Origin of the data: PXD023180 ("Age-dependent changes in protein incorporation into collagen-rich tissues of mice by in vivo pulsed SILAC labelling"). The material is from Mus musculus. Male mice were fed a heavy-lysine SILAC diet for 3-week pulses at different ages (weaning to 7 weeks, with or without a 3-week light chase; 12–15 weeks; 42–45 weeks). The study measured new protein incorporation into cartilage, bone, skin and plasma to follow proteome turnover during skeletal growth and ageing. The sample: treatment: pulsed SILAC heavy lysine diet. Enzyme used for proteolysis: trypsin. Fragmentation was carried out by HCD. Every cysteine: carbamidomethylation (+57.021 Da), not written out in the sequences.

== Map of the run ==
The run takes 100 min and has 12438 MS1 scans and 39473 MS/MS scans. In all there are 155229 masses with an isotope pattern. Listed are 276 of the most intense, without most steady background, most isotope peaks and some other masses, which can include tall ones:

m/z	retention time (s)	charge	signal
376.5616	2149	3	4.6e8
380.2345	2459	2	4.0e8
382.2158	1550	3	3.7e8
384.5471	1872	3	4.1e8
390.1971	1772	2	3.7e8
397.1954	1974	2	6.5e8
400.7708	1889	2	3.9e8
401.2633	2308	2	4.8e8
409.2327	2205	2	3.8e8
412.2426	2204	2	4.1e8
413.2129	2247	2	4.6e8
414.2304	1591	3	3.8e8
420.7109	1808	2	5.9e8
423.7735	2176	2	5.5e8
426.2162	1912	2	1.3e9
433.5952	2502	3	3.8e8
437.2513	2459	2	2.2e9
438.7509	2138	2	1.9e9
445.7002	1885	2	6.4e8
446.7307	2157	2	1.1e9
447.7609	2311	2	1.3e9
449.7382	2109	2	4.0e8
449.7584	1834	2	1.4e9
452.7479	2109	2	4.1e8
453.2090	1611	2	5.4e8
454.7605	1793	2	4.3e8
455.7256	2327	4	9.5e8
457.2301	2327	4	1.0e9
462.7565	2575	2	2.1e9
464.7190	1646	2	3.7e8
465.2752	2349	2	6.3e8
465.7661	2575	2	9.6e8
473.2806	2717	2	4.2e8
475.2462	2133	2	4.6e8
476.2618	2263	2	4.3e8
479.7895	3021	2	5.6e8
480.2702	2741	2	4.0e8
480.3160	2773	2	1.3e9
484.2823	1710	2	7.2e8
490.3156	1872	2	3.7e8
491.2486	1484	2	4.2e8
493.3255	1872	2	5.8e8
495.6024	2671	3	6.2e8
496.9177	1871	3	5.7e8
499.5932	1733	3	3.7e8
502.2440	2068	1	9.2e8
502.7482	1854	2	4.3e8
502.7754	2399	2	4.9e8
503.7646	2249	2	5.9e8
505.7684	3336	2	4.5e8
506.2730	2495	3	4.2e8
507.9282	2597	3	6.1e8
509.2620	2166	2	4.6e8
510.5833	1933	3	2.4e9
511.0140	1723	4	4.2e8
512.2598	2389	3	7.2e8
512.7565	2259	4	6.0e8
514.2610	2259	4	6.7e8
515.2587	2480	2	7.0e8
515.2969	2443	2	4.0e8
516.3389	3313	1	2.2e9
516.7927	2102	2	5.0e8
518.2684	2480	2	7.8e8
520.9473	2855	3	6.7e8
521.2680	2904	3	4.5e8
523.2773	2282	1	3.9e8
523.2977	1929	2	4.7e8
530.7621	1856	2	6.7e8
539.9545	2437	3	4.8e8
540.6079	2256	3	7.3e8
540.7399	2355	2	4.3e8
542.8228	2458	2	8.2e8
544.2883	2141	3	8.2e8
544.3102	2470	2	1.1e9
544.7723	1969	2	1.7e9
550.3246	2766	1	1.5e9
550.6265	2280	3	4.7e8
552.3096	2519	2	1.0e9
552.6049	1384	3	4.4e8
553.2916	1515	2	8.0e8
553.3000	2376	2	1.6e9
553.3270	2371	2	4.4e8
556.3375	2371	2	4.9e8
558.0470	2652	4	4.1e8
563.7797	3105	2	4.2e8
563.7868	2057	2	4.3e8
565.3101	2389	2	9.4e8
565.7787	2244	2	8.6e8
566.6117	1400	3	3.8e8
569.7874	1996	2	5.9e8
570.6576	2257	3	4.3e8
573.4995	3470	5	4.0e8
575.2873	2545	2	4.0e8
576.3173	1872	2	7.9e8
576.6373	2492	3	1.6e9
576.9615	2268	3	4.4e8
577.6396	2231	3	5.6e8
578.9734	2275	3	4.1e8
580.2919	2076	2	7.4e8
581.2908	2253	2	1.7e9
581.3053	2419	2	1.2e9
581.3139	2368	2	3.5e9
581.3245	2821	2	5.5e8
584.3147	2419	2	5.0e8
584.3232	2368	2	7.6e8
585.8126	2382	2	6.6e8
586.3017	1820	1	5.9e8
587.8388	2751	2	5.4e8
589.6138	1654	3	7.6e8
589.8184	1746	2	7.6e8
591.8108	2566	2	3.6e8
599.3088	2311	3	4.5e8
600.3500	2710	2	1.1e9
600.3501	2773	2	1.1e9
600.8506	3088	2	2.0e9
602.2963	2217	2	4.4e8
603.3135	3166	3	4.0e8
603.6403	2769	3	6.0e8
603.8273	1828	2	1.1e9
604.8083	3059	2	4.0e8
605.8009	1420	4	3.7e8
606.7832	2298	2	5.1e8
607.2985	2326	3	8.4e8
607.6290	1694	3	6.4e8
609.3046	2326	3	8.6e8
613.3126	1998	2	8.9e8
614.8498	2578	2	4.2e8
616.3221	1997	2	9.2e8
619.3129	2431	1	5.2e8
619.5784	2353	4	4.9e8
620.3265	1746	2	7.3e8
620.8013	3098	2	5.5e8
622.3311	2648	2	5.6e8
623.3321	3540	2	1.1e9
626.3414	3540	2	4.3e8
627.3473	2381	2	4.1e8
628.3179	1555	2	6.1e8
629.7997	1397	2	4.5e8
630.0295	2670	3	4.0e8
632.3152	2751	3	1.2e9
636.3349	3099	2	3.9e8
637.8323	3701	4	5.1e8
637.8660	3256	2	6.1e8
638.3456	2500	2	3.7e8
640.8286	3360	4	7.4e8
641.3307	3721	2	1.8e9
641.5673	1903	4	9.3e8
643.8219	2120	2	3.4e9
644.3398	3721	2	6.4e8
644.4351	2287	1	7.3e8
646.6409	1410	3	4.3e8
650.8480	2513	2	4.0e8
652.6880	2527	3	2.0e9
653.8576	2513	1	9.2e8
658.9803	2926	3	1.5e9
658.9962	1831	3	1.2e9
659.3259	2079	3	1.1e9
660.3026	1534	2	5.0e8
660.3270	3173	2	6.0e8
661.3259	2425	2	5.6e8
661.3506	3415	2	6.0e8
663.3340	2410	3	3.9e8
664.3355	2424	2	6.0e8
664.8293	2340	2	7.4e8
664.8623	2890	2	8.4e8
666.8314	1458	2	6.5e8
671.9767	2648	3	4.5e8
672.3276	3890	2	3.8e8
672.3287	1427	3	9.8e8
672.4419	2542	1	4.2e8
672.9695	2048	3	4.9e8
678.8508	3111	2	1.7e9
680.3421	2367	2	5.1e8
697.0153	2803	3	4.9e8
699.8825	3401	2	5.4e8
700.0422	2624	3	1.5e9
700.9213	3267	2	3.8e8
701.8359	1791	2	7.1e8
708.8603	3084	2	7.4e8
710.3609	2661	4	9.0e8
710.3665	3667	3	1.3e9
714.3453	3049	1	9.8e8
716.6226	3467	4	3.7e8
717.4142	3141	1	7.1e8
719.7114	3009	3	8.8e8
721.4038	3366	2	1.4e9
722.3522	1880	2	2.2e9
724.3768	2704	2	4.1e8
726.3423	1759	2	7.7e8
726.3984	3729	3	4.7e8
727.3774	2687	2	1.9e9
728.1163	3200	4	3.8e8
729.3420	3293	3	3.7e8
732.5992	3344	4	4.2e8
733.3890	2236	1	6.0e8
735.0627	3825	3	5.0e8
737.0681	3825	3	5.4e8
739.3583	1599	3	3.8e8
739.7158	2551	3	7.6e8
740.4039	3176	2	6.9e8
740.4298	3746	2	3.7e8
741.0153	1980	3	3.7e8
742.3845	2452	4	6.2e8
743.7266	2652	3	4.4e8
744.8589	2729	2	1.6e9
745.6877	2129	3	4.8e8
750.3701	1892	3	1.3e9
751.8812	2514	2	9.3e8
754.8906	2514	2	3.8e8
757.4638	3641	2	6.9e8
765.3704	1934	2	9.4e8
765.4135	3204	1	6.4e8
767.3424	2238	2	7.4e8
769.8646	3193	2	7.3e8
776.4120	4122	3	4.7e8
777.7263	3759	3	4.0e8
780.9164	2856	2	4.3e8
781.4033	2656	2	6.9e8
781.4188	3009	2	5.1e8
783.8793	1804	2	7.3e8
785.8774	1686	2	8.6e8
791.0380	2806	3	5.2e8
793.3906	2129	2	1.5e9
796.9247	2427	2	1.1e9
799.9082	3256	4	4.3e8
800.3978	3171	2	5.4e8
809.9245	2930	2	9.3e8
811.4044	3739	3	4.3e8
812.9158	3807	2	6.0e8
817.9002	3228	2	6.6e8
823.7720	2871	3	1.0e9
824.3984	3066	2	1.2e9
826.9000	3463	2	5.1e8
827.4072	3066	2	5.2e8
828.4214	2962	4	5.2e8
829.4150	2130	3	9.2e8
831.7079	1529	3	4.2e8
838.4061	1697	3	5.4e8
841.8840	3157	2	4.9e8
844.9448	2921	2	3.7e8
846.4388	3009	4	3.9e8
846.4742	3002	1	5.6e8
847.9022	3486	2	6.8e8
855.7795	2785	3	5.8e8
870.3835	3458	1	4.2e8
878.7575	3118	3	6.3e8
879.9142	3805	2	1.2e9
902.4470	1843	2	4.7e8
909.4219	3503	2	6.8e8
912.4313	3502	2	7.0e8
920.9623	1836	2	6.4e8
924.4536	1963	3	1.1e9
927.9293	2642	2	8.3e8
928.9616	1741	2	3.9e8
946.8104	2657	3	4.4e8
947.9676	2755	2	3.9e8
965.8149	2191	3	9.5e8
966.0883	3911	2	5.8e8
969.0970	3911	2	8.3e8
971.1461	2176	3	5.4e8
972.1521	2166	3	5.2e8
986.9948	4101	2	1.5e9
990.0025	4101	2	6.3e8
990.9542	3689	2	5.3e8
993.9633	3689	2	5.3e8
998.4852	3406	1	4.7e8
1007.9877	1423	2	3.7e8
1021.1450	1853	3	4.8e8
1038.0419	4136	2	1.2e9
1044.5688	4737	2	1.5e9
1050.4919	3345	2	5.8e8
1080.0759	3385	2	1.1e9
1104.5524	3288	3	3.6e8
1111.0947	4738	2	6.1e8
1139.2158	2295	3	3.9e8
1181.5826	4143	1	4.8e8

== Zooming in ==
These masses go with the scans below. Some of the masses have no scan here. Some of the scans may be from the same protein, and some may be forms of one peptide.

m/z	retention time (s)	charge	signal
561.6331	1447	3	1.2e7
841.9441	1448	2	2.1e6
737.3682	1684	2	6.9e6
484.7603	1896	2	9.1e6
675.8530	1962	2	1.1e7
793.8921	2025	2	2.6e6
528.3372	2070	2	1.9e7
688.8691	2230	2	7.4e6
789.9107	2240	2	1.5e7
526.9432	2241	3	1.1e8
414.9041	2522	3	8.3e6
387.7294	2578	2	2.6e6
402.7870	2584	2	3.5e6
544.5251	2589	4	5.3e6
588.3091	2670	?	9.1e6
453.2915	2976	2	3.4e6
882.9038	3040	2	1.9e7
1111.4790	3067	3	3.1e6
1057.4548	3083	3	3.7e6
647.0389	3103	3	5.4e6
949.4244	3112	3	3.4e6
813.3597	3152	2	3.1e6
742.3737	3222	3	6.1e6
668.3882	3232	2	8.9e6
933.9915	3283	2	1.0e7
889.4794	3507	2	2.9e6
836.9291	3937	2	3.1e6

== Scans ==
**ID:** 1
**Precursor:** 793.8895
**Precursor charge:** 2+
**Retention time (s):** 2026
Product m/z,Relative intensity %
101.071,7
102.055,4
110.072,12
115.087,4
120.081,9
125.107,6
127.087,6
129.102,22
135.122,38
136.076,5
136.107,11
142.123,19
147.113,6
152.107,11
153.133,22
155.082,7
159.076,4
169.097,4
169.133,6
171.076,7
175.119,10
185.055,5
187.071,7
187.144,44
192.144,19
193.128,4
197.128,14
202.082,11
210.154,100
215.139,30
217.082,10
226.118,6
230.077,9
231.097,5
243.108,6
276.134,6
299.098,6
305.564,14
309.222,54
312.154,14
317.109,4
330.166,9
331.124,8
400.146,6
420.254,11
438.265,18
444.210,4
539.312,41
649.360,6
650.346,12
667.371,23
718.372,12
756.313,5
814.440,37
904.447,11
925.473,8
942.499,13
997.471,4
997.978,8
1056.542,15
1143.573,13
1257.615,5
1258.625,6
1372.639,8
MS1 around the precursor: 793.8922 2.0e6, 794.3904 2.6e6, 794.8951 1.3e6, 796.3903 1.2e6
Peak labels: 101.071 is immonium Q; 102.055 is immonium E; 120.081 is immonium F; 135.122 is y1-H2O; 136.107 is y1-NH3; 153.133 is y1; 187.144 is a2; 192.144 is y2-H2O; 193.128 is y2-NH3; 197.128 is b2-H2O; 202.082 is internal NS; 210.154 is y2; 215.139 is b2; 217.082 is internal TD; 230.077 is internal DN; 231.097 is internal TE; 243.108 is internal NQ; 276.134 is internal QF; 299.098 is internal DNS-H2O; 309.222 is y3; 312.154 is b3-H2O; 317.109 is internal DNS; 330.166 is b3; 331.124 is internal TDN; 420.254 is y4-H2O; 438.265 is y4; 444.210 is b4; 539.312 is y5; 649.360 is y6-H2O; 650.346 is y6-NH3; 667.371 is y6; 756.313 is b7-NH3; 814.440 is y7; 925.473 is y8-NH3; 942.499 is y8; 1056.542 is y9; 1143.573 is y10; 1257.615 is y11; 1258.625 is y11 isotope; 1372.639 is y12
Top candidate: LTDNSNQFQTEVGK[Label:13C(6)]
Match confidence: firm, 99%

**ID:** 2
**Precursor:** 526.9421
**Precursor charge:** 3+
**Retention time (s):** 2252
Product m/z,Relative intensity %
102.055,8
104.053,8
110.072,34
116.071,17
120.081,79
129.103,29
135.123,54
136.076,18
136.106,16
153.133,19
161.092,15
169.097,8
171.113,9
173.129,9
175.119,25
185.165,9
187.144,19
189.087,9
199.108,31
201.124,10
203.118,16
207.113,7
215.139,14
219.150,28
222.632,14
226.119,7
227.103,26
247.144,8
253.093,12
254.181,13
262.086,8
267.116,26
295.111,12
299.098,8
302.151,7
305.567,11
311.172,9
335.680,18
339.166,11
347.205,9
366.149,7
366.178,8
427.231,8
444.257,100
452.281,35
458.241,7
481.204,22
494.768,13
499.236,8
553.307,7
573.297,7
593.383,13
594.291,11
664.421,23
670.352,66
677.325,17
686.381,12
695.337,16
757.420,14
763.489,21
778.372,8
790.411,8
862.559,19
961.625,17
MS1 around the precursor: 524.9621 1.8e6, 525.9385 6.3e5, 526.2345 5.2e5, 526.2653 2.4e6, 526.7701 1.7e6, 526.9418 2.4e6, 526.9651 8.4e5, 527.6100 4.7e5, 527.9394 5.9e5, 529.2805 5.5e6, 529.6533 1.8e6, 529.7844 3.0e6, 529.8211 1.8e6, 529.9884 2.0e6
Peak labels: 102.055 is immonium E; 110.072 is immonium H; 175.119 is y1; 201.124 is a2; 222.632 is y4²⁺; 335.680 is y6²⁺; 339.166 is b6-H2O²⁺; 347.205 is y3; 366.178 is b3; 427.231 is y4-NH3; 444.257 is y4; 481.204 is b4; 573.297 is y5; 594.291 is b5; 670.352 is y6; 677.325 is b6-H2O; 695.337 is b6; 790.411 is b7-H2O
Top candidate: LDHDITLTPEPATR
Match confidence: firm, 99%

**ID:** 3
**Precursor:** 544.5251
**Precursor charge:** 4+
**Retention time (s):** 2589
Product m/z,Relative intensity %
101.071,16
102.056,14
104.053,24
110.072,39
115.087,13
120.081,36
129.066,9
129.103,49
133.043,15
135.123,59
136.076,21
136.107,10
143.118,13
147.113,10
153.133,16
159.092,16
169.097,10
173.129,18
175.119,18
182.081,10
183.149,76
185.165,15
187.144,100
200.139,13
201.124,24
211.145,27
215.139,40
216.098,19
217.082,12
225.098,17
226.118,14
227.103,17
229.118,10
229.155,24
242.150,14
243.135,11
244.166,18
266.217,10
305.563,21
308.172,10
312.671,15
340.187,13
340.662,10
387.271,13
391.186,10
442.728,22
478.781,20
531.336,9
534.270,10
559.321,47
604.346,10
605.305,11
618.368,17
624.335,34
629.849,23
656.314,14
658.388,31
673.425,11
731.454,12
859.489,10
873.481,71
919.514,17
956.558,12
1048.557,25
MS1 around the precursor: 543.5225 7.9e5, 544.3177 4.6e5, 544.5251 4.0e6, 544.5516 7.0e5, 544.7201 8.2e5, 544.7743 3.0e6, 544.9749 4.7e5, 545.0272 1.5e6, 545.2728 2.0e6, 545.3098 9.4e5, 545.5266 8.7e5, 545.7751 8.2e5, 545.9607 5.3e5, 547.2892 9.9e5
Peak labels: 101.071 is immonium Q; 102.056 is immonium E; 104.053 is immonium M; 110.072 is immonium H; 120.081 is immonium F; 133.043 is immonium C(cam); 135.123 is y1-H2O; 136.107 is y1-NH3; 143.118 is a2; 153.133 is y1; 266.217 is y2; 308.172 is b3; 340.187 is internal PIE; 531.336 is y4; 618.368 is y5; 629.849 is y11²⁺; 656.314 is b6; 731.454 is y6; 919.514 is y8; 1048.557 is y9
Top candidate: VAHSFNCTPIEGMLSHQLK[Label:13C(6)]
Match confidence: firm, 99%

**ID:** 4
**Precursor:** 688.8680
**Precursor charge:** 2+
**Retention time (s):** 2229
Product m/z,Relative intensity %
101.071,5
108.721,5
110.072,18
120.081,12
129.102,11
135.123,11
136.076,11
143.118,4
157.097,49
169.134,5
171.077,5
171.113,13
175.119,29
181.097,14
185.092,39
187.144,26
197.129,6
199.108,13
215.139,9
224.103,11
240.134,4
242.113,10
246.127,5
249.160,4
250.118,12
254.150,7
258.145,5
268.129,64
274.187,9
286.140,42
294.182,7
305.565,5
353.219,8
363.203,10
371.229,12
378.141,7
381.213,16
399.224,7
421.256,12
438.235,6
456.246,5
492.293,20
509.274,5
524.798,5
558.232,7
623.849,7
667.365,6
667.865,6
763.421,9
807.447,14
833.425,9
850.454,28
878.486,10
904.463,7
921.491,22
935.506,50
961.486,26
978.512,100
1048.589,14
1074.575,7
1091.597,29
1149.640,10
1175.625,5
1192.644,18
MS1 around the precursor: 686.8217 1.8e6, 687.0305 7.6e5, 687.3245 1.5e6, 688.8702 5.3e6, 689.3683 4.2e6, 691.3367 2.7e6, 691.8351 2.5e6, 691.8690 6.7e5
Peak labels: 120.081 is immonium F; 143.118 is internal LG-CO; 157.097 is a2; 171.113 is internal LG; 175.119 is y1; 181.097 is internal PT-H2O; 185.092 is b2; 187.144 is internal TL-CO; 197.129 is internal TL-H2O; 199.108 is internal PT; 215.139 is internal TL; 258.145 is a3; 268.129 is b3-H2O; 274.187 is y2; 286.140 is b3; 371.229 is a4; 381.213 is b4-H2O; 399.224 is b4; 421.256 is y3; 438.235 is b5-H2O; 456.246 is b5; 492.293 is y4; 509.274 is b6-H2O; 763.421 is y6; 833.425 is y7-NH3; 850.454 is y7; 904.463 is y8-NH3; 921.491 is y8; 961.486 is y9-NH3; 978.512 is y9; 1074.575 is y10-NH3; 1091.597 is y10; 1175.625 is y11-NH3; 1192.644 is y11
Top candidate: SPTLGASNR[Deamidated]AFVR
Match confidence: good, 90%

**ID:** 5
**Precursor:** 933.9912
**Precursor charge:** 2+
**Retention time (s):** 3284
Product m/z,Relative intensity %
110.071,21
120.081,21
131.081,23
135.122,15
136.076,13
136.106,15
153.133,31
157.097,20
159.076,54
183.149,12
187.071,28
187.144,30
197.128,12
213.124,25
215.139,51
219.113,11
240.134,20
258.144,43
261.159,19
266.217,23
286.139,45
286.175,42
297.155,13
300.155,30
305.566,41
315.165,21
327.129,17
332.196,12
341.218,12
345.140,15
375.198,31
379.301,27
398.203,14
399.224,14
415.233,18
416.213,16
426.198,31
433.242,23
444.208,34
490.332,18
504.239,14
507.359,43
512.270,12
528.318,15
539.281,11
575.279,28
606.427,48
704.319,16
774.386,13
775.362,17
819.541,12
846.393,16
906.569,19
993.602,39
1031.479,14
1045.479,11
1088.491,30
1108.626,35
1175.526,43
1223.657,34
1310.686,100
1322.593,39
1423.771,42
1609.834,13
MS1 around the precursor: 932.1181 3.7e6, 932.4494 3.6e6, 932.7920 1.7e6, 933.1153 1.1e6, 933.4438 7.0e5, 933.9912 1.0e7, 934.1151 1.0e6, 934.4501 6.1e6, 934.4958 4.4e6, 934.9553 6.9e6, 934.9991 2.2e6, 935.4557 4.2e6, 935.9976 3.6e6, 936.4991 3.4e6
Peak labels: 131.081 is a2; 135.122 is y1-H2O; 136.106 is y1-NH3; 153.133 is y1; 157.097 is internal VG; 159.076 is b2; 187.071 is internal GE; 240.134 is b3-H2O; 258.144 is b3; 266.217 is y2; 286.139 is internal VGE; 297.155 is b4-H2O; 300.155 is internal GEL; 315.165 is b4; 341.218 is internal VQL; 379.301 is y3; 399.224 is internal VGEL; 416.213 is a5; 426.198 is b5-H2O; 444.208 is b5; 490.332 is y4-NH3; 507.359 is y4; 539.281 is b6-H2O; 606.427 is y5; 819.541 is y7; 906.569 is y8; 993.602 is y9; 1108.626 is y10; 1223.657 is y11; 1310.686 is y12; 1423.771 is y13; 1609.834 is y15
Top candidate: SAVGELSDDSSNVVQLIK[Label:13C(6)]
Match confidence: firm, 99%

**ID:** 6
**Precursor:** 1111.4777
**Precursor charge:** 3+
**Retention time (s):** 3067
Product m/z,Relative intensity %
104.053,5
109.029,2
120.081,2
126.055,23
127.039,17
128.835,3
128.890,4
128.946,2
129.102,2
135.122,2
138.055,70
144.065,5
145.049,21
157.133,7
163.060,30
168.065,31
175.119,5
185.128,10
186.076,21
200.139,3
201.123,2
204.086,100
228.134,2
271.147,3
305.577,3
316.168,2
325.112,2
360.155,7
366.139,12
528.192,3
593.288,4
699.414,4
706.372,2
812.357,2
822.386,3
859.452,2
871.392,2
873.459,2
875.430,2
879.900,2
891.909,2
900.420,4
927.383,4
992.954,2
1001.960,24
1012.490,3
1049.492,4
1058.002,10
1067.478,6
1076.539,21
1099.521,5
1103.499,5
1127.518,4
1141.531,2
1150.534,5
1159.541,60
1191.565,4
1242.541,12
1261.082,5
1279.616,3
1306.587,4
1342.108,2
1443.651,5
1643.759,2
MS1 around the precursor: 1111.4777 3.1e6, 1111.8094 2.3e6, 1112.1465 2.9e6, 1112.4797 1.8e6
Peak labels: 104.053 is immonium M; 120.081 is immonium F; 138.055 is HexNAc fragment; 144.065 is HexNAc fragment; 157.133 is a2; 168.065 is HexNAc-2H2O; 175.119 is y1; 185.128 is b2; 186.076 is HexNAc-H2O; 201.123 is internal SL; 204.086 is HexNAc; 316.168 is b3; 360.155 is internal PFD; 366.139 is HexHexNAc; 528.192 is Hex2HexNAc; 873.459 is y7; 875.430 is b8; 891.909 is y15-NH3²⁺; 900.420 is y15²⁺; 1012.490 is b9; 1058.002 is Y0²⁺; 1099.521 is a10; 1127.518 is b10; 1159.541 is Y1²⁺; 1242.541 is b11; 1261.082 is Y2²⁺; 1342.108 is Y3²⁺
Top candidate: ALMPFDSLHDDPCLLTN[Glycan:HexNAc2Hex5]R via the M+1 peak
Match confidence: good, 90%

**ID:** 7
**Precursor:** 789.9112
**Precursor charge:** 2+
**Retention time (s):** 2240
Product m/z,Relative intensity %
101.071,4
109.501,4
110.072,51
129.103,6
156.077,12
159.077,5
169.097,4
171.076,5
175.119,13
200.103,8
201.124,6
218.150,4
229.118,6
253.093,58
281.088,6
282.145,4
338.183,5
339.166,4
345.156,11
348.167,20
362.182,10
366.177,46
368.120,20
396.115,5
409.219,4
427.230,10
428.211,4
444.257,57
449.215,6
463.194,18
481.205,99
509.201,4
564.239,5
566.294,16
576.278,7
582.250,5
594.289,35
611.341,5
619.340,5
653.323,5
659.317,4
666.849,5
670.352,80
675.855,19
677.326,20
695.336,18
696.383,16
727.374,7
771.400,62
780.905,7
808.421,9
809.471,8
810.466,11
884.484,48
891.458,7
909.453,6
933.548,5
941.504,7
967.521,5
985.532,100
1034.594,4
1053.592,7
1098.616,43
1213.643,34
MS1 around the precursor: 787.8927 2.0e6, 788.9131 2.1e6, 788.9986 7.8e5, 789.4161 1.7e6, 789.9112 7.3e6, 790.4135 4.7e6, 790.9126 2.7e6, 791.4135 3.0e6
The same neutral mass as scan 2, at another charge and at about the same time. Shared peaks include scan 2's b3, b4, b5, b6, y1, y4 and y6.
Peak labels: 110.072 is immonium H; 169.097 is internal PA; 175.119 is y1; 201.124 is a2; 229.118 is b2; 253.093 is internal DH; 338.183 is a3; 348.167 is b3-H2O; 366.177 is b3; 368.120 is internal DHD; 427.230 is y4-NH3; 444.257 is y4; 463.194 is b4-H2O; 481.205 is b4; 566.294 is a5; 576.278 is b5-H2O; 594.289 is b5; 653.323 is y6-NH3; 666.849 is y12-H2O²⁺; 670.352 is y6; 675.855 is y12²⁺; 677.326 is b6-H2O; 695.336 is b6; 771.400 is y7; 780.905 is parent-H2O²⁺; 808.421 is b7; 884.484 is y8; 891.458 is b8-H2O; 967.521 is y9-H2O; 985.532 is y9; 1098.616 is y10; 1213.643 is y11
Top candidate: LDHDITLTPEPATR
Match confidence: firm, 99%

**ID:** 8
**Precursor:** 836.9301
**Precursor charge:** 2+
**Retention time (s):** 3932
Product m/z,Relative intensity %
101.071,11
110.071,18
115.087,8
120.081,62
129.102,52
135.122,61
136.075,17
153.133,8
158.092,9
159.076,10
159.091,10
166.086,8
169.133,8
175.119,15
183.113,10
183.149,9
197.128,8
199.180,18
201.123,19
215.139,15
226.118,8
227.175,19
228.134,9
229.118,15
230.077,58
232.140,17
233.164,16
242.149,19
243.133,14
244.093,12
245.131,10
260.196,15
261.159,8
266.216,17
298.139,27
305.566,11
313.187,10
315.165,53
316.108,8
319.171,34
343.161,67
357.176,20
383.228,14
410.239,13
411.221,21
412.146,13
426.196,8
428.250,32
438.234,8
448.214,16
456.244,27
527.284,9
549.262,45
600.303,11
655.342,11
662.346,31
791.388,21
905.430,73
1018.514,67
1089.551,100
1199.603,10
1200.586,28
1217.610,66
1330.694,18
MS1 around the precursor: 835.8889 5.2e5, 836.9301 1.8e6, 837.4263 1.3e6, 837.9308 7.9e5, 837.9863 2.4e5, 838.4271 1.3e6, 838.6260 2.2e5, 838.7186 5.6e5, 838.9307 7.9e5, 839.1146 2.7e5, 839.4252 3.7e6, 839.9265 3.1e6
Peak labels: 101.071 is immonium Q; 158.092 is y1-NH3; 175.119 is y1; 197.128 is internal IT-H2O; 199.180 is internal LL-CO; 201.123 is internal DL-CO; 215.139 is internal IT; 227.175 is internal LL; 228.134 is internal LN; 229.118 is internal DL; 230.077 is b3; 232.140 is y2; 242.149 is internal LQ; 243.133 is internal EI; 244.093 is internal NE; 313.187 is internal LQA; 315.165 is a4; 319.171 is y3; 343.161 is b4; 357.176 is internal LNE; 428.250 is a5; 438.234 is b5-H2O; 448.214 is y4; 456.244 is b5; 549.262 is y5; 600.303 is y11-H2O²⁺; 655.342 is b7; 662.346 is y6; 791.388 is y7; 905.430 is y8; 1018.514 is y9; 1089.551 is y10; 1199.603 is y11-H2O; 1200.586 is y11-NH3; 1217.610 is y11; 1330.694 is y12
Top candidate: GGDLLQALNEITESGR
Match confidence: firm, 99%

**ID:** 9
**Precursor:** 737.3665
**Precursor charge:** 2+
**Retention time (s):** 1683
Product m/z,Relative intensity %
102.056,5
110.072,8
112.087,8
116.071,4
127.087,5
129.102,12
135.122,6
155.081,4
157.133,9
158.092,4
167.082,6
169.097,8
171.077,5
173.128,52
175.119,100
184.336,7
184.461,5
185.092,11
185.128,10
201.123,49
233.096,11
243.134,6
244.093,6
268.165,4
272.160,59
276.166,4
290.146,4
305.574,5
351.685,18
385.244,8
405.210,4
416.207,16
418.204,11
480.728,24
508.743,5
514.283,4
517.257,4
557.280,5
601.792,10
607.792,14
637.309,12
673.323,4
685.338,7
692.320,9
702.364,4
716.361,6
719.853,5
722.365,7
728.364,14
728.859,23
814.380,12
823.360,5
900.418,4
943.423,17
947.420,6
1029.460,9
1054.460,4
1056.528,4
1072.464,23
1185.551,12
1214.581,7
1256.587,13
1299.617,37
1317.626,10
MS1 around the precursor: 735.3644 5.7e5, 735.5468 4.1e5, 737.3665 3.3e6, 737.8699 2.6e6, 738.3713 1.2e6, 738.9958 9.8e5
Peak labels: 102.056 is immonium E; 112.087 is immonium R-NH3; 157.133 is internal LA-CO; 158.092 is y1-NH3; 173.128 is a2; 175.119 is y1; 185.128 is internal LA; 201.123 is b2; 243.134 is internal LE; 244.093 is internal QD; 272.160 is b3; 290.146 is y2; 385.244 is b4; 416.207 is y6²⁺; 418.204 is y3; 480.728 is y7²⁺; 514.283 is b5; 557.280 is y4-NH3; 601.792 is y9²⁺; 637.309 is y10²⁺; 685.338 is y5-NH3; 702.364 is y5; 728.364 is parent-H2O²⁺; 728.859 is parent-NH3²⁺; 814.380 is y6-NH3; 943.423 is y7-NH3; 1056.528 is b9; 1072.464 is y8-NH3; 1185.551 is y9-NH3; 1256.587 is y10-NH3; 1299.617 is b11
Top candidate: SLALEEEQRQDR
Match confidence: firm, 99%

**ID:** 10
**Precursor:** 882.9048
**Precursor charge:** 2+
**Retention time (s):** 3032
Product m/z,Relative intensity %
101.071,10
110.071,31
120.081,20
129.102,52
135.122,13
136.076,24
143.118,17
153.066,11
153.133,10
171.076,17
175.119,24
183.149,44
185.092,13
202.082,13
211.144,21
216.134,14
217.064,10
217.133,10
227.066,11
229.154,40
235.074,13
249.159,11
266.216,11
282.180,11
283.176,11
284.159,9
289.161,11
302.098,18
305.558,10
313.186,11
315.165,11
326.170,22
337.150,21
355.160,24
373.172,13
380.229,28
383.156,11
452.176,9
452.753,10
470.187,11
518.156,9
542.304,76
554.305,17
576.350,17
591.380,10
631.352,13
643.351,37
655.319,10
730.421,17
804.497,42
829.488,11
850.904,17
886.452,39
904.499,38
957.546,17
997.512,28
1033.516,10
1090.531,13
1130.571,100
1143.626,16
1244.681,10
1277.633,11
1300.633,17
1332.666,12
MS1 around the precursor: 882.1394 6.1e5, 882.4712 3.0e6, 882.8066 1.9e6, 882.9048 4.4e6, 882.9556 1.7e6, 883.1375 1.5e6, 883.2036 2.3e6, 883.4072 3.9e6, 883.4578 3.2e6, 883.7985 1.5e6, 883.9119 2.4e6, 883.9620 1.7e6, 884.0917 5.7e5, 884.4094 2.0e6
Peak labels: 120.081 is immonium F; 175.119 is y1; 227.066 is b2-H2O; 289.161 is y2; 302.098 is b3; 383.156 is b4-H2O; 470.187 is b5-H2O; 542.304 is y5; 643.351 is y6; 850.904 is parent-CH4SO²⁺; 886.452 is y8; 1033.516 is y9; 1130.571 is y10; 1300.633 is y12-CH4SO
Top candidate: EDGVSM[Oxidation]PFGWTPGVNR
Match confidence: firm, 99%

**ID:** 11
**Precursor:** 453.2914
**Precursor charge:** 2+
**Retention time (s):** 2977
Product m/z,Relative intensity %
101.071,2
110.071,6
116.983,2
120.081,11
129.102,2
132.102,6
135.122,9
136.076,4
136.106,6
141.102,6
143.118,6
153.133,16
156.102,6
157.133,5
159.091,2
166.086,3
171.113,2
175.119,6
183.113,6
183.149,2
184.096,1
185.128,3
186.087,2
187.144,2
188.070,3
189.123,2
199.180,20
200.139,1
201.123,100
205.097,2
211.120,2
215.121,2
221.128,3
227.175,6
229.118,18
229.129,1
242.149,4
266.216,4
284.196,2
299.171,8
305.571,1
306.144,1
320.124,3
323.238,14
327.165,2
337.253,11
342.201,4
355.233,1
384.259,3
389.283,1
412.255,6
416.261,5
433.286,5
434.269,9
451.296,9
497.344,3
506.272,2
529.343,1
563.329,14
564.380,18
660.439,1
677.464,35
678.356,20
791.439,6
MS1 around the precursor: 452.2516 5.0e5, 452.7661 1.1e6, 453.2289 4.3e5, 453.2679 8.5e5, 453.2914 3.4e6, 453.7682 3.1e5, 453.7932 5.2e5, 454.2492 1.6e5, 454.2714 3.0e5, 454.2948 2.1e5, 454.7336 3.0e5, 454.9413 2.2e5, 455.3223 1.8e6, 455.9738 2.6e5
Peak labels: 101.071 is immonium Q; 135.122 is y1-H2O; 136.106 is y1-NH3; 143.118 is internal GL-CO; 153.133 is y1; 171.113 is internal GL; 186.087 is internal QG; 199.180 is internal IL-CO; 201.123 is a2; 227.175 is internal IL; 229.118 is b2; 242.149 is internal LQ; 266.216 is y2; 299.171 is internal LQG; 323.238 is y3; 342.201 is b3; 355.233 is internal LLQ; 412.255 is internal LLQG; 433.286 is y4-H2O; 434.269 is y4-NH3; 451.296 is y4; 564.380 is y5; 660.439 is y6-NH3; 677.464 is y6
Top candidate: DILLQGLK[Label:13C(6)]
Match confidence: firm, 99%

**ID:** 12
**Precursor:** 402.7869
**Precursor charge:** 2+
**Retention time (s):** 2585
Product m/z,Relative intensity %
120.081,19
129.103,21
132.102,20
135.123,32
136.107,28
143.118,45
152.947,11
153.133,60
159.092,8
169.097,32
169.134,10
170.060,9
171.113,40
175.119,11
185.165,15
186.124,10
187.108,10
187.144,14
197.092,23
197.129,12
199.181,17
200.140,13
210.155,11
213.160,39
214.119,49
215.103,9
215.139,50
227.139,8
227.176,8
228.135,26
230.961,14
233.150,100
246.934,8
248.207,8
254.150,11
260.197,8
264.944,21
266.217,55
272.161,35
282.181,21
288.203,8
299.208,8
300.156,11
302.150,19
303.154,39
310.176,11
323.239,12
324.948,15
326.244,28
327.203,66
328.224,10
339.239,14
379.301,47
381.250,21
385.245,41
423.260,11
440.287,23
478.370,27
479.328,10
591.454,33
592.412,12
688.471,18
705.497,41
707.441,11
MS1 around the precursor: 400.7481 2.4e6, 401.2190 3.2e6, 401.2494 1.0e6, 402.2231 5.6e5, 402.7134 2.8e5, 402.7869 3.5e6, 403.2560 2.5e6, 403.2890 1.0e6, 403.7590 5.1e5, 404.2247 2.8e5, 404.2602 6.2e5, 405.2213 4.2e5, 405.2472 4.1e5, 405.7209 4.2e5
Peak labels: 135.123 is y1-H2O; 136.107 is y1-NH3; 153.133 is y1; 186.124 is a2; 197.092 is b2-NH3; 214.119 is b2; 248.207 is y2-H2O; 266.217 is y2; 299.208 is a3; 310.176 is b3-NH3; 326.244 is internal LVI; 327.203 is b3; 379.301 is y3; 440.287 is internal NLVI; 478.370 is y4; 591.454 is y5; 688.471 is y6-NH3; 705.497 is y6
Top candidate: VNLVIIK[Label:13C(6)]
Match confidence: firm, 99%

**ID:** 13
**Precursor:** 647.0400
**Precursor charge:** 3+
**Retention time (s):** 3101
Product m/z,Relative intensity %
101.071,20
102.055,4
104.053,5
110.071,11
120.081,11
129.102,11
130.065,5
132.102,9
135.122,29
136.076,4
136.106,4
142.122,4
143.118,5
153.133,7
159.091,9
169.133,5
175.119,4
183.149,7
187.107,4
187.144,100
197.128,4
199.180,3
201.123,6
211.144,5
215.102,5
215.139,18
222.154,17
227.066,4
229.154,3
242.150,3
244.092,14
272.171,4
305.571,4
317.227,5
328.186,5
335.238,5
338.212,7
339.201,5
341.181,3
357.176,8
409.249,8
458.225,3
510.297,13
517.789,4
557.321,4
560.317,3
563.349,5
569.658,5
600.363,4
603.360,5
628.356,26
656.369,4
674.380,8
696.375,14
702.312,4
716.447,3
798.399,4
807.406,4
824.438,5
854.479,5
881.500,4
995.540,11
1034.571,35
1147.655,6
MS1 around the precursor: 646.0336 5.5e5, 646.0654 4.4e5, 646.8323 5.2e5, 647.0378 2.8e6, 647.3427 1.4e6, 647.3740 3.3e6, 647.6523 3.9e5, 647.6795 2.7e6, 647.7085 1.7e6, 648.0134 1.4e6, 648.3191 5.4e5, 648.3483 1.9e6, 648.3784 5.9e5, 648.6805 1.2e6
Peak labels: 101.071 is immonium Q; 135.122 is y1-H2O; 136.106 is y1-NH3; 153.133 is y1; 159.091 is immonium W; 183.149 is internal LP-CO; 187.144 is a2; 197.128 is b2-H2O; 201.123 is internal IS; 211.144 is internal LP; 215.139 is b2; 222.154 is internal SK[Label:13C(6)]; 242.150 is internal IQ; 244.092 is internal QD; 317.227 is internal ISK[Label:13C(6)]-H2O; 335.238 is internal ISK[Label:13C(6)]; 338.212 is y3; 339.201 is internal PLQ; 357.176 is internal IQD; 409.249 is y4; 458.225 is b4; 510.297 is y5; 517.789 is y9²⁺; 696.375 is y6; 807.406 is y7-NH3; 824.438 is y7; 854.479 is y15-NH3²⁺; 1034.571 is y9; 1147.655 is y10
Top candidate: TIQDISK[Label:13C(6)]LPLQWTAGQK[Label:13C(6)]
Match confidence: firm, 99%

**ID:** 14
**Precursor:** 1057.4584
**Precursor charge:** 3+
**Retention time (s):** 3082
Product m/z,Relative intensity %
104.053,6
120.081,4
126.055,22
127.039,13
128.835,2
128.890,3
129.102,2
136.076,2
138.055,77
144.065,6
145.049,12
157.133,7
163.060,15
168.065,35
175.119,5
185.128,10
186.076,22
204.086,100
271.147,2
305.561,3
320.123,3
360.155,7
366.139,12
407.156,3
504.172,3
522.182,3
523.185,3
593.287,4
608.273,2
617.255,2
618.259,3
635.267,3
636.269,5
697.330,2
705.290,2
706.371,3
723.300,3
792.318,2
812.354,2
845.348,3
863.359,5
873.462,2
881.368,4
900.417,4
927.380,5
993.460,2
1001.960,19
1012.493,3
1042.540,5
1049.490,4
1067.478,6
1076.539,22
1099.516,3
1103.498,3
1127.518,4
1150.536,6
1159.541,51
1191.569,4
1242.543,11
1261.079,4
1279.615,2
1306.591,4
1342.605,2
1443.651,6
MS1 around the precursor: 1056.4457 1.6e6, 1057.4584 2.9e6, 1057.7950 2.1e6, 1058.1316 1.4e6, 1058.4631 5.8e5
Peak labels: 104.053 is immonium M; 120.081 is immonium F; 138.055 is HexNAc fragment; 144.065 is HexNAc fragment; 157.133 is a2; 168.065 is HexNAc-2H2O; 175.119 is y1; 185.128 is b2; 186.076 is HexNAc-H2O; 204.086 is HexNAc; 360.155 is internal PFD; 366.139 is HexHexNAc; 697.330 is internal PFDSLH; 873.462 is y7; 900.417 is y15²⁺; 1012.493 is b9; 1099.516 is a10; 1127.518 is b10; 1159.541 is Y1²⁺; 1242.543 is b11; 1261.079 is Y2²⁺
Top candidate: ALMPFDSLHDDPCLLTN[Glycan:HexNAc2Hex4]R via the M+1 peak
Match confidence: good, 90%

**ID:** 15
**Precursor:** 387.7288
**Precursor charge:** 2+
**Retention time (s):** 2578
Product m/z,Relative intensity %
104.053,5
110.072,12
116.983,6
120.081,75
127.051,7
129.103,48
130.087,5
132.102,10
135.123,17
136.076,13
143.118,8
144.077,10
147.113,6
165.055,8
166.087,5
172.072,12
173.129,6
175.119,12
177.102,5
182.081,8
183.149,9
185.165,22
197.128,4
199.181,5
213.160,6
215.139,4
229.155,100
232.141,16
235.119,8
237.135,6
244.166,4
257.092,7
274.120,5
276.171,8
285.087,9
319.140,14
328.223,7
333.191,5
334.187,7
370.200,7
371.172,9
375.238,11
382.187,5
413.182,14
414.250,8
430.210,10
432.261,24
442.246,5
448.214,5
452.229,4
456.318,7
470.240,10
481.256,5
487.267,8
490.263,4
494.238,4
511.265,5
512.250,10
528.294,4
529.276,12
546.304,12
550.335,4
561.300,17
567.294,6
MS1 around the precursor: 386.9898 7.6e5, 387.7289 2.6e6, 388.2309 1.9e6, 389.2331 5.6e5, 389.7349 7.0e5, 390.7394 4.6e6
Peak labels: 120.081 is immonium F; 132.102 is y1; 144.077 is a2; 172.072 is b2; 229.155 is y2; 319.140 is b3; 328.223 is y3; 333.191 is internal GFK; 375.238 is internal FKV; 430.210 is b4-NH3; 432.261 is internal GFKV; 456.318 is y4; 528.294 is b5-H2O; 529.276 is b5-NH3; 546.304 is b5
Top candidate: NGFKVPL
Match confidence: good, 95%

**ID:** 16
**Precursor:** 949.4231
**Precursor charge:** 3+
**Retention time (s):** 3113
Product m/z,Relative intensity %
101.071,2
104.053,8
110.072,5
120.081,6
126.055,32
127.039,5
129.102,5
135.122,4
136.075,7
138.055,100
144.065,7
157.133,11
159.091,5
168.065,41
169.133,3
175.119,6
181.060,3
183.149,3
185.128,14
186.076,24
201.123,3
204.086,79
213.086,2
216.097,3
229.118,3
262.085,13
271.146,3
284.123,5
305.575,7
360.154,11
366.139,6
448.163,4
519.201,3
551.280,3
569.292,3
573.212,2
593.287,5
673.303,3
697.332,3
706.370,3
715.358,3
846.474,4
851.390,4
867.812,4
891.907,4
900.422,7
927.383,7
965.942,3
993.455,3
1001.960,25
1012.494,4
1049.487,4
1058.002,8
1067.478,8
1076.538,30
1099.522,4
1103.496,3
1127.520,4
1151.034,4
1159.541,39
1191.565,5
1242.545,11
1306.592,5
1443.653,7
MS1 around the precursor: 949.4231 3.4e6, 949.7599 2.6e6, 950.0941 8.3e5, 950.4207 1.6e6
Peak labels: 104.053 is immonium M; 110.072 is immonium H; 120.081 is immonium F; 138.055 is HexNAc fragment; 144.065 is HexNAc fragment; 157.133 is a2; 168.065 is HexNAc-2H2O; 175.119 is y1; 185.128 is b2; 186.076 is HexNAc-H2O; 201.123 is internal SL; 204.086 is HexNAc; 213.086 is internal DP; 216.097 is internal TN; 360.154 is internal PFD; 366.139 is HexHexNAc; 697.332 is internal PFDSLH; 891.907 is y15-NH3²⁺; 900.422 is y15²⁺; 965.942 is y16²⁺; 1012.494 is b9; 1058.002 is Y0²⁺; 1099.522 is a10; 1127.520 is b10; 1159.541 is Y1²⁺; 1242.545 is b11
Top candidate: ALMPFDSLHDDPCLLTN[Glycan:HexNAc2Hex2]R via the M+1 peak
Match confidence: good, 90%

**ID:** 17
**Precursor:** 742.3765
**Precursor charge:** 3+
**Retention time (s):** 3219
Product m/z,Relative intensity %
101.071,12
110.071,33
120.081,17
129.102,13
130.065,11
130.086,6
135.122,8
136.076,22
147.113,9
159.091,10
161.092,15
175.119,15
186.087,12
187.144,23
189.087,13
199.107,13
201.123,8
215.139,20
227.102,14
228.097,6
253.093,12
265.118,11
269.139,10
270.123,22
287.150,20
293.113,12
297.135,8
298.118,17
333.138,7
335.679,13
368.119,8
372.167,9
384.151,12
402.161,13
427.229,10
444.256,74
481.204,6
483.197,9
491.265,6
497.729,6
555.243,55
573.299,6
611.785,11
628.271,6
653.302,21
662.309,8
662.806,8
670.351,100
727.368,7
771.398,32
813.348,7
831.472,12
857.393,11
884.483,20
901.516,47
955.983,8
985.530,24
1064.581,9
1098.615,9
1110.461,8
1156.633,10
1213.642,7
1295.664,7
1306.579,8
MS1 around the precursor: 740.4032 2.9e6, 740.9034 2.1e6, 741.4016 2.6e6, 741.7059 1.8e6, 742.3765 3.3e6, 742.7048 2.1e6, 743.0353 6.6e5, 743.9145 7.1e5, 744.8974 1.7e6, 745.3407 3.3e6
Against scan 7, this peptide measures about 646.30 Da heavier. The peaks in common include that scan's y1, y4, y6, y7, y8, y9, y10 and y11.
Peak labels: 101.071 is a1; 110.071 is immonium H; 120.081 is immonium F; 159.091 is immonium W; 175.119 is y1; 186.087 is internal GQ; 187.144 is internal IT-CO; 199.107 is internal TP; 215.139 is internal IT; 227.102 is internal PE; 253.093 is internal DH; 287.150 is y5²⁺; 297.135 is b2-H2O; 298.118 is b2-NH3; 335.679 is y6²⁺; 368.119 is internal DHD; 372.167 is b3; 427.229 is y4-NH3; 444.256 is y4; 481.204 is internal LDHD; 483.197 is b4-NH3; 497.729 is b8-H2O²⁺; 555.243 is b9-H2O²⁺; 573.299 is y5; 611.785 is b10-H2O²⁺; 662.309 is b11-H2O²⁺; 662.806 is b11-NH3²⁺; 670.351 is y6; 771.398 is y7; 857.393 is b7-H2O; 884.483 is y8; 955.983 is y17²⁺; 985.530 is y9; 1098.615 is y10; 1110.461 is b9-NH3; 1213.642 is y11
Top candidate: QWGQFLDHDITLTPEPATR
Match confidence: good, 90%

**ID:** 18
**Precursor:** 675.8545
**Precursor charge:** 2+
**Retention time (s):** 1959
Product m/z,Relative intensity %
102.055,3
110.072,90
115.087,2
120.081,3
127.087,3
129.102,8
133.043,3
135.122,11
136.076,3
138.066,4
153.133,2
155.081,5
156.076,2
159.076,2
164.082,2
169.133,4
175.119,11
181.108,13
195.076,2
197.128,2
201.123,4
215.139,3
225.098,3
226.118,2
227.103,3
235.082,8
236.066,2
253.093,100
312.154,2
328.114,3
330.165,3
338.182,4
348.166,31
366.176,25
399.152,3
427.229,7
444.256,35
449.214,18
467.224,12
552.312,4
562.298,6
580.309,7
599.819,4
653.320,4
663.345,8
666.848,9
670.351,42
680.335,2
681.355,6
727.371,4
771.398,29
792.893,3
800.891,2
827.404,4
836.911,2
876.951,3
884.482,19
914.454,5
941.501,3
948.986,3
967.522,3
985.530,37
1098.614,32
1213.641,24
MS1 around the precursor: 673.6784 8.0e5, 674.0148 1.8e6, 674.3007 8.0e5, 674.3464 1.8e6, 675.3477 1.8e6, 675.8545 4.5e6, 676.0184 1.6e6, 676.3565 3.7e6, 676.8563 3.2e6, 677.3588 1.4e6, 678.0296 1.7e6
Relative to scan 2, this peptide measures about 228.11 Da lighter. The peaks in common include scan 2's y1, y4 and y6. Shifted by that mass: that scan's b4 to 253.093 (b2 here), b5 to 366.176 (b3 here), b6 to 467.224 (b4 here).
Peak labels: 102.055 is immonium E; 110.072 is immonium H; 175.119 is y1; 197.128 is internal IT-H2O; 215.139 is internal IT; 225.098 is a2; 227.103 is internal PE; 235.082 is b2-H2O; 253.093 is b2; 312.154 is internal DIT-H2O; 330.165 is internal DIT; 338.182 is a3; 348.166 is b3-H2O; 366.176 is b3; 427.229 is y4-NH3; 444.256 is y4; 449.214 is b4-H2O; 467.224 is b4; 552.312 is a5; 562.298 is b5-H2O; 580.309 is b5; 653.320 is y6-NH3; 663.345 is b6-H2O; 666.848 is parent-H2O²⁺; 670.351 is y6; 681.355 is b6; 771.398 is y7; 884.482 is y8; 967.522 is y9-H2O; 985.530 is y9; 1098.614 is y10; 1213.641 is y11
Top candidate: HDITLTPEPATR
Match confidence: firm, 99%

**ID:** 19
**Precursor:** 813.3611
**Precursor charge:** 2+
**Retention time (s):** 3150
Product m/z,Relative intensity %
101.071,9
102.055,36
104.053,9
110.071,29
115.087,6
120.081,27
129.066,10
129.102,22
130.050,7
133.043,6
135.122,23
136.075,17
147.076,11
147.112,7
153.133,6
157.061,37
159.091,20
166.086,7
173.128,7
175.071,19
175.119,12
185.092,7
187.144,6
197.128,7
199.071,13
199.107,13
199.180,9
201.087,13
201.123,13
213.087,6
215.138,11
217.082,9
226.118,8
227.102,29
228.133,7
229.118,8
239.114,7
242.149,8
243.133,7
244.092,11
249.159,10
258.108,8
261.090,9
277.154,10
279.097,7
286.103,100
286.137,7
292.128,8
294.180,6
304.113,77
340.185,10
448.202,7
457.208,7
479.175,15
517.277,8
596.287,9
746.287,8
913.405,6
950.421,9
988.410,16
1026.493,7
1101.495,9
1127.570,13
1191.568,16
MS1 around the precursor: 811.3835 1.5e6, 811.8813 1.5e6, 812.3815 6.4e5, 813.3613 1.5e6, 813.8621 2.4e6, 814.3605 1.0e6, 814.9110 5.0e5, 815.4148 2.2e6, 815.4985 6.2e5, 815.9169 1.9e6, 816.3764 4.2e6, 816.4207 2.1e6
Peak labels: 102.055 is immonium E; 104.053 is immonium M; 110.071 is immonium H; 120.081 is immonium F; 147.076 is a2; 157.061 is b2-H2O; 166.086 is y1; 175.071 is b2; 286.103 is b3-H2O; 304.113 is b3; 340.185 is internal PEL; 517.277 is y4; 596.287 is y10²⁺; 1127.570 is y10-CH4SO; 1191.568 is y10
Top candidate: SSEMPELTSM[Oxidation]HTLF
Match confidence: speculative, 35%
Runners-up: SSEMP[Oxidation]ELTSMHTLF (speculative, 25%); anything else (tentative, 40%)

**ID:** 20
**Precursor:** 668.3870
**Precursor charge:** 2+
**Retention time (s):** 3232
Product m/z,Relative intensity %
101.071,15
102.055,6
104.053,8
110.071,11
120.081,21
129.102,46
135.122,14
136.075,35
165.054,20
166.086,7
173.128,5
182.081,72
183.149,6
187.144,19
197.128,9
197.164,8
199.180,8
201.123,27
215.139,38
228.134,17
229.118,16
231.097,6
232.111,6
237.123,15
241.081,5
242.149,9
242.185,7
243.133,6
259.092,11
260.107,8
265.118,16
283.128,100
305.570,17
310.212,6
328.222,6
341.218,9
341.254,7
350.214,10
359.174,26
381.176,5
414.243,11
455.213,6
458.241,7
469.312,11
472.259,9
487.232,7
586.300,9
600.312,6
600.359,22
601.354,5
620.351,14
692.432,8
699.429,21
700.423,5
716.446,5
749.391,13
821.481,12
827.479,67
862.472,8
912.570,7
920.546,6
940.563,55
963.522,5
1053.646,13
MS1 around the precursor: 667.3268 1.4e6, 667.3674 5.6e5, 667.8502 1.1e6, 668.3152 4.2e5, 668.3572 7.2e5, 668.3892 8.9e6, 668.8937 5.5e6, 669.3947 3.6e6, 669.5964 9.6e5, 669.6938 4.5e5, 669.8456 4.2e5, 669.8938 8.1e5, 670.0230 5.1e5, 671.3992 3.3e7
Peak labels: 101.071 is immonium Q; 104.053 is immonium M; 136.075 is immonium Y; 182.081 is y1; 187.144 is internal IT-CO; 197.128 is internal IT-H2O; 215.139 is internal IT; 228.134 is internal VQ; 242.149 is internal QI; 242.185 is b2; 260.107 is internal GAM; 265.118 is y2-H2O; 283.128 is y2; 310.212 is internal IIT-H2O; 328.222 is internal IIT; 341.218 is internal VQI; 341.254 is b3; 350.214 is b7²⁺; 359.174 is internal MVQ; 414.243 is b8²⁺; 469.312 is b5; 472.259 is internal MVQI; 827.479 is b8; 912.570 is a9; 940.563 is b9; 1053.646 is b10
Top candidate: KIVGAMVQIITY
Match confidence: firm, 99%

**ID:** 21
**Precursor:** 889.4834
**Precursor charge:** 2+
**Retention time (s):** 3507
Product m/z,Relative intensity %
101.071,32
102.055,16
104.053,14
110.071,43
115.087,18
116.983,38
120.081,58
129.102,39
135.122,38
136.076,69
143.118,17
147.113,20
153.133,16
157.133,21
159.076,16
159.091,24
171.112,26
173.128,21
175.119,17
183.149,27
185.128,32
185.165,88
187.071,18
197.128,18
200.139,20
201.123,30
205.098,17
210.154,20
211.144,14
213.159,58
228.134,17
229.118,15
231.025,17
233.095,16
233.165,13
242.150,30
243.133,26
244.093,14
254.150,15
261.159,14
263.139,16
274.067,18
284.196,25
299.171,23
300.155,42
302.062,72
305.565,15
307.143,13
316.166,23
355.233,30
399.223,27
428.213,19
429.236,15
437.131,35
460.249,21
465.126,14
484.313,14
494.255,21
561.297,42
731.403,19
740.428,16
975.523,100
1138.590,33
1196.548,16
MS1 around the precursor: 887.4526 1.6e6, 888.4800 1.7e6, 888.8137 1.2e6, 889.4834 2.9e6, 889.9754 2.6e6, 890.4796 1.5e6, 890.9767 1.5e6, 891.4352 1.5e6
Peak labels: 101.071 is immonium Q; 102.055 is immonium E; 120.081 is immonium F; 135.122 is y1-H2O; 136.076 is immonium Y; 153.133 is y1; 185.165 is a2; 210.154 is y2; 213.159 is b2; 299.171 is internal GLQ; 300.155 is internal LEG; 316.166 is internal PFA; 399.223 is b4; 428.213 is internal EGLQ; 460.249 is y4; 561.297 is y5; 731.403 is y7; 975.523 is y9; 1138.590 is y10
Top candidate: VLEGLQYPFAVTSYGK[Label:13C(6)]
Match confidence: good, 90%

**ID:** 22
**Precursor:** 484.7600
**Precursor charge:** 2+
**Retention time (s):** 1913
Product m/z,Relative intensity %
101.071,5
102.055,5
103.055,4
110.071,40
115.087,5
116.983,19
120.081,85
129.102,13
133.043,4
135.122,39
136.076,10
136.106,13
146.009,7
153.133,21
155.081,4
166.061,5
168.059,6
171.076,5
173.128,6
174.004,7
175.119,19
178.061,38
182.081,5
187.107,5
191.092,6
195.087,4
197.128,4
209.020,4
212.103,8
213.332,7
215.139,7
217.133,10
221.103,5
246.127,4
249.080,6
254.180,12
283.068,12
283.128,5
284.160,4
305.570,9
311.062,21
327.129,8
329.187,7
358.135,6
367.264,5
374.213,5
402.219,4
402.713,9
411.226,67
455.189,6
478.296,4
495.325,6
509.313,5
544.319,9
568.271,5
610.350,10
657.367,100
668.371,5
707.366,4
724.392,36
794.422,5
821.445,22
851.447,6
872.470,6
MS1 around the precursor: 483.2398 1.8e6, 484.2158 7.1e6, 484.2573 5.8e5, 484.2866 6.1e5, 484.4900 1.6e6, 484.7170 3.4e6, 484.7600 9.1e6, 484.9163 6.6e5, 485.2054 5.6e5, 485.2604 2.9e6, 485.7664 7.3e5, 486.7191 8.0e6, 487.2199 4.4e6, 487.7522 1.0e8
Peak labels: 101.071 is immonium Q; 120.081 is immonium F; 135.122 is y1-H2O; 136.106 is y1-NH3; 153.133 is y1; 217.133 is a2; 254.180 is y2; 327.129 is internal PND; 358.135 is internal NDQ; 367.264 is y3; 402.219 is y7-H2O²⁺; 402.713 is y7-NH3²⁺; 411.226 is y7²⁺; 455.189 is internal PNDQ; 478.296 is y4-NH3; 495.325 is y4; 568.271 is internal PNDQL; 610.350 is y5; 707.366 is y6-NH3; 724.392 is y6; 821.445 is y7
Top candidate: FPNDQLTK[Label:13C(6)]
Match confidence: firm, 99%

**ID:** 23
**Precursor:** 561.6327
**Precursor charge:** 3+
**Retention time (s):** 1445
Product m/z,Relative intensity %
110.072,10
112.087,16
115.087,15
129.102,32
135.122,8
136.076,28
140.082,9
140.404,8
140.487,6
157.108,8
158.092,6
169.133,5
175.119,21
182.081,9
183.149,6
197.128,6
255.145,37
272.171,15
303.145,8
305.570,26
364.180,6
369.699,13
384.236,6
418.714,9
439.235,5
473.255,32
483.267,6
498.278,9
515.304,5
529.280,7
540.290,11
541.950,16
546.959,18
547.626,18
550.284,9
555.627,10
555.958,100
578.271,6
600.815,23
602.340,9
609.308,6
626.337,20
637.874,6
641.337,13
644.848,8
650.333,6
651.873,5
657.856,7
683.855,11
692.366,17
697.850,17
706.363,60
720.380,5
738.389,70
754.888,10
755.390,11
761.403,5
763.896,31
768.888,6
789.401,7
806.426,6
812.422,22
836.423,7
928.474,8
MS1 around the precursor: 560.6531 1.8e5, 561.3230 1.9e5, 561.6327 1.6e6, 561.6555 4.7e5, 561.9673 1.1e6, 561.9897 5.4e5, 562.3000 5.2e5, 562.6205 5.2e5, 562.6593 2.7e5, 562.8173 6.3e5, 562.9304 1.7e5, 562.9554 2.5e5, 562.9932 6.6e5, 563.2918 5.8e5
Peak labels: 112.087 is immonium R-NH3; 136.076 is immonium Y; 157.108 is y1-H2O; 158.092 is y1-NH3; 175.119 is y1; 255.145 is y2-NH3; 272.171 is y2; 369.699 is y7²⁺; 384.236 is b3; 439.235 is y8-NH3²⁺; 473.255 is b7²⁺; 483.267 is y4; 498.278 is b4; 529.280 is y9²⁺; 540.290 is y5; 555.627 is parent-H2O³⁺; 555.958 is parent-NH3³⁺; 600.815 is b10²⁺; 609.308 is b5-NH3; 626.337 is b5; 641.337 is y6; 650.333 is y11²⁺; 697.850 is b12-NH3²⁺; 706.363 is b12²⁺; 720.380 is y7-H2O; 738.389 is y7; 754.888 is b13²⁺; 755.390 is b13²⁺ isotope; 761.403 is a6; 763.896 is y13²⁺; 789.401 is b6; 928.474 is b7-NH3
Top candidate: RLNNQYRPTGPNPR
Match confidence: firm, 99%

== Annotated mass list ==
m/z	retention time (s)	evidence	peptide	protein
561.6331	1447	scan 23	RLNNQYRPTGPNPR	Mpo
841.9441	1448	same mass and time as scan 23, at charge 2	RLNNQYRPTGPNPR	Mpo
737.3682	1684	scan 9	SLALEEEQRQDR	Hhatl
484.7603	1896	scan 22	FPNDQLTK[Label:13C(6)]	Mpo
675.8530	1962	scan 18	HDITLTPEPATR	Mpo
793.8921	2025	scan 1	LTDNSNQFQTEVGK[Label:13C(6)]	Itgb2
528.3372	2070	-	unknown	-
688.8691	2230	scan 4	SPTLGASNR[Deamidated]AFVR	Mpo
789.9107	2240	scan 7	LDHDITLTPEPATR	Mpo
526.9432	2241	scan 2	LDHDITLTPEPATR	Mpo
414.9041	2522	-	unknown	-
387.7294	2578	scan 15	NGFKVPL	Mpo (or a close relative)
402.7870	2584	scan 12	VNLVIIK[Label:13C(6)]	Cd177
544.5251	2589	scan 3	VAHSFNCTPIEGMLSHQLK[Label:13C(6)]	Pa2g4
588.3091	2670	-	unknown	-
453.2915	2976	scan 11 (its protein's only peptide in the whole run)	DILLQGLK[Label:13C(6)]	Vrk1 (rests on one peptide)
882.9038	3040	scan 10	EDGVSM[Oxidation]PFGWTPGVNR	Mpo
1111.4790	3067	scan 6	ALMPFDSLHDDPCLLTN[Glycan:HexNAc2Hex5]R via the M+1 peak	Mpo
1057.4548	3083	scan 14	ALMPFDSLHDDPCLLTN[Glycan:HexNAc2Hex4]R via the M+1 peak	Mpo
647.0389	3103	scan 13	TIQDISK[Label:13C(6)]LPLQWTAGQK[Label:13C(6)]	Cd177
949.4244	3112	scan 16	ALMPFDSLHDDPCLLTN[Glycan:HexNAc2Hex2]R via the M+1 peak	Mpo
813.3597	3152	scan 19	SSEMPELTSM[Oxidation]HTLF (only a guess)	Mpo, if the peptide is right
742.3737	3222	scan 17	QWGQFLDHDITLTPEPATR	Mpo
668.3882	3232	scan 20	KIVGAMVQIITY	Mpo (or a close relative)
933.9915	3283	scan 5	SAVGELSDDSSNVVQLIK[Label:13C(6)]	Itgb2
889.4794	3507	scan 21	VLEGLQYPFAVTSYGK[Label:13C(6)]	Nid1
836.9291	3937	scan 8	GGDLLQALNEITESGR	Itgb2

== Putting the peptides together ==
- Scans 1, 5 and 8: 3 peptides of Integrin beta-2 (Itgb2, P11835). These scans cover residues 151-166, 211-224 and 341-358 of its 771 residues.
- Scans 2, 4, 6, 7, 10, 14, 15, 16, 17, 18, 20, 22 and 23: 10 peptides of Myeloperoxidase (Mpo, P11247). These scans cover residues 159-171, 178-200, 211-218, 228-246, 349-366, 422-433 and 485-498 of its 718 residues. 2 of the peptides could also come from a close relative. Scan 19 may belong here too.
- Scans 12 and 13: 2 peptides of CD177 antigen (Cd177, Q8R2S8). These scans cover residues 69-75 and 409-425 of its 817 residues.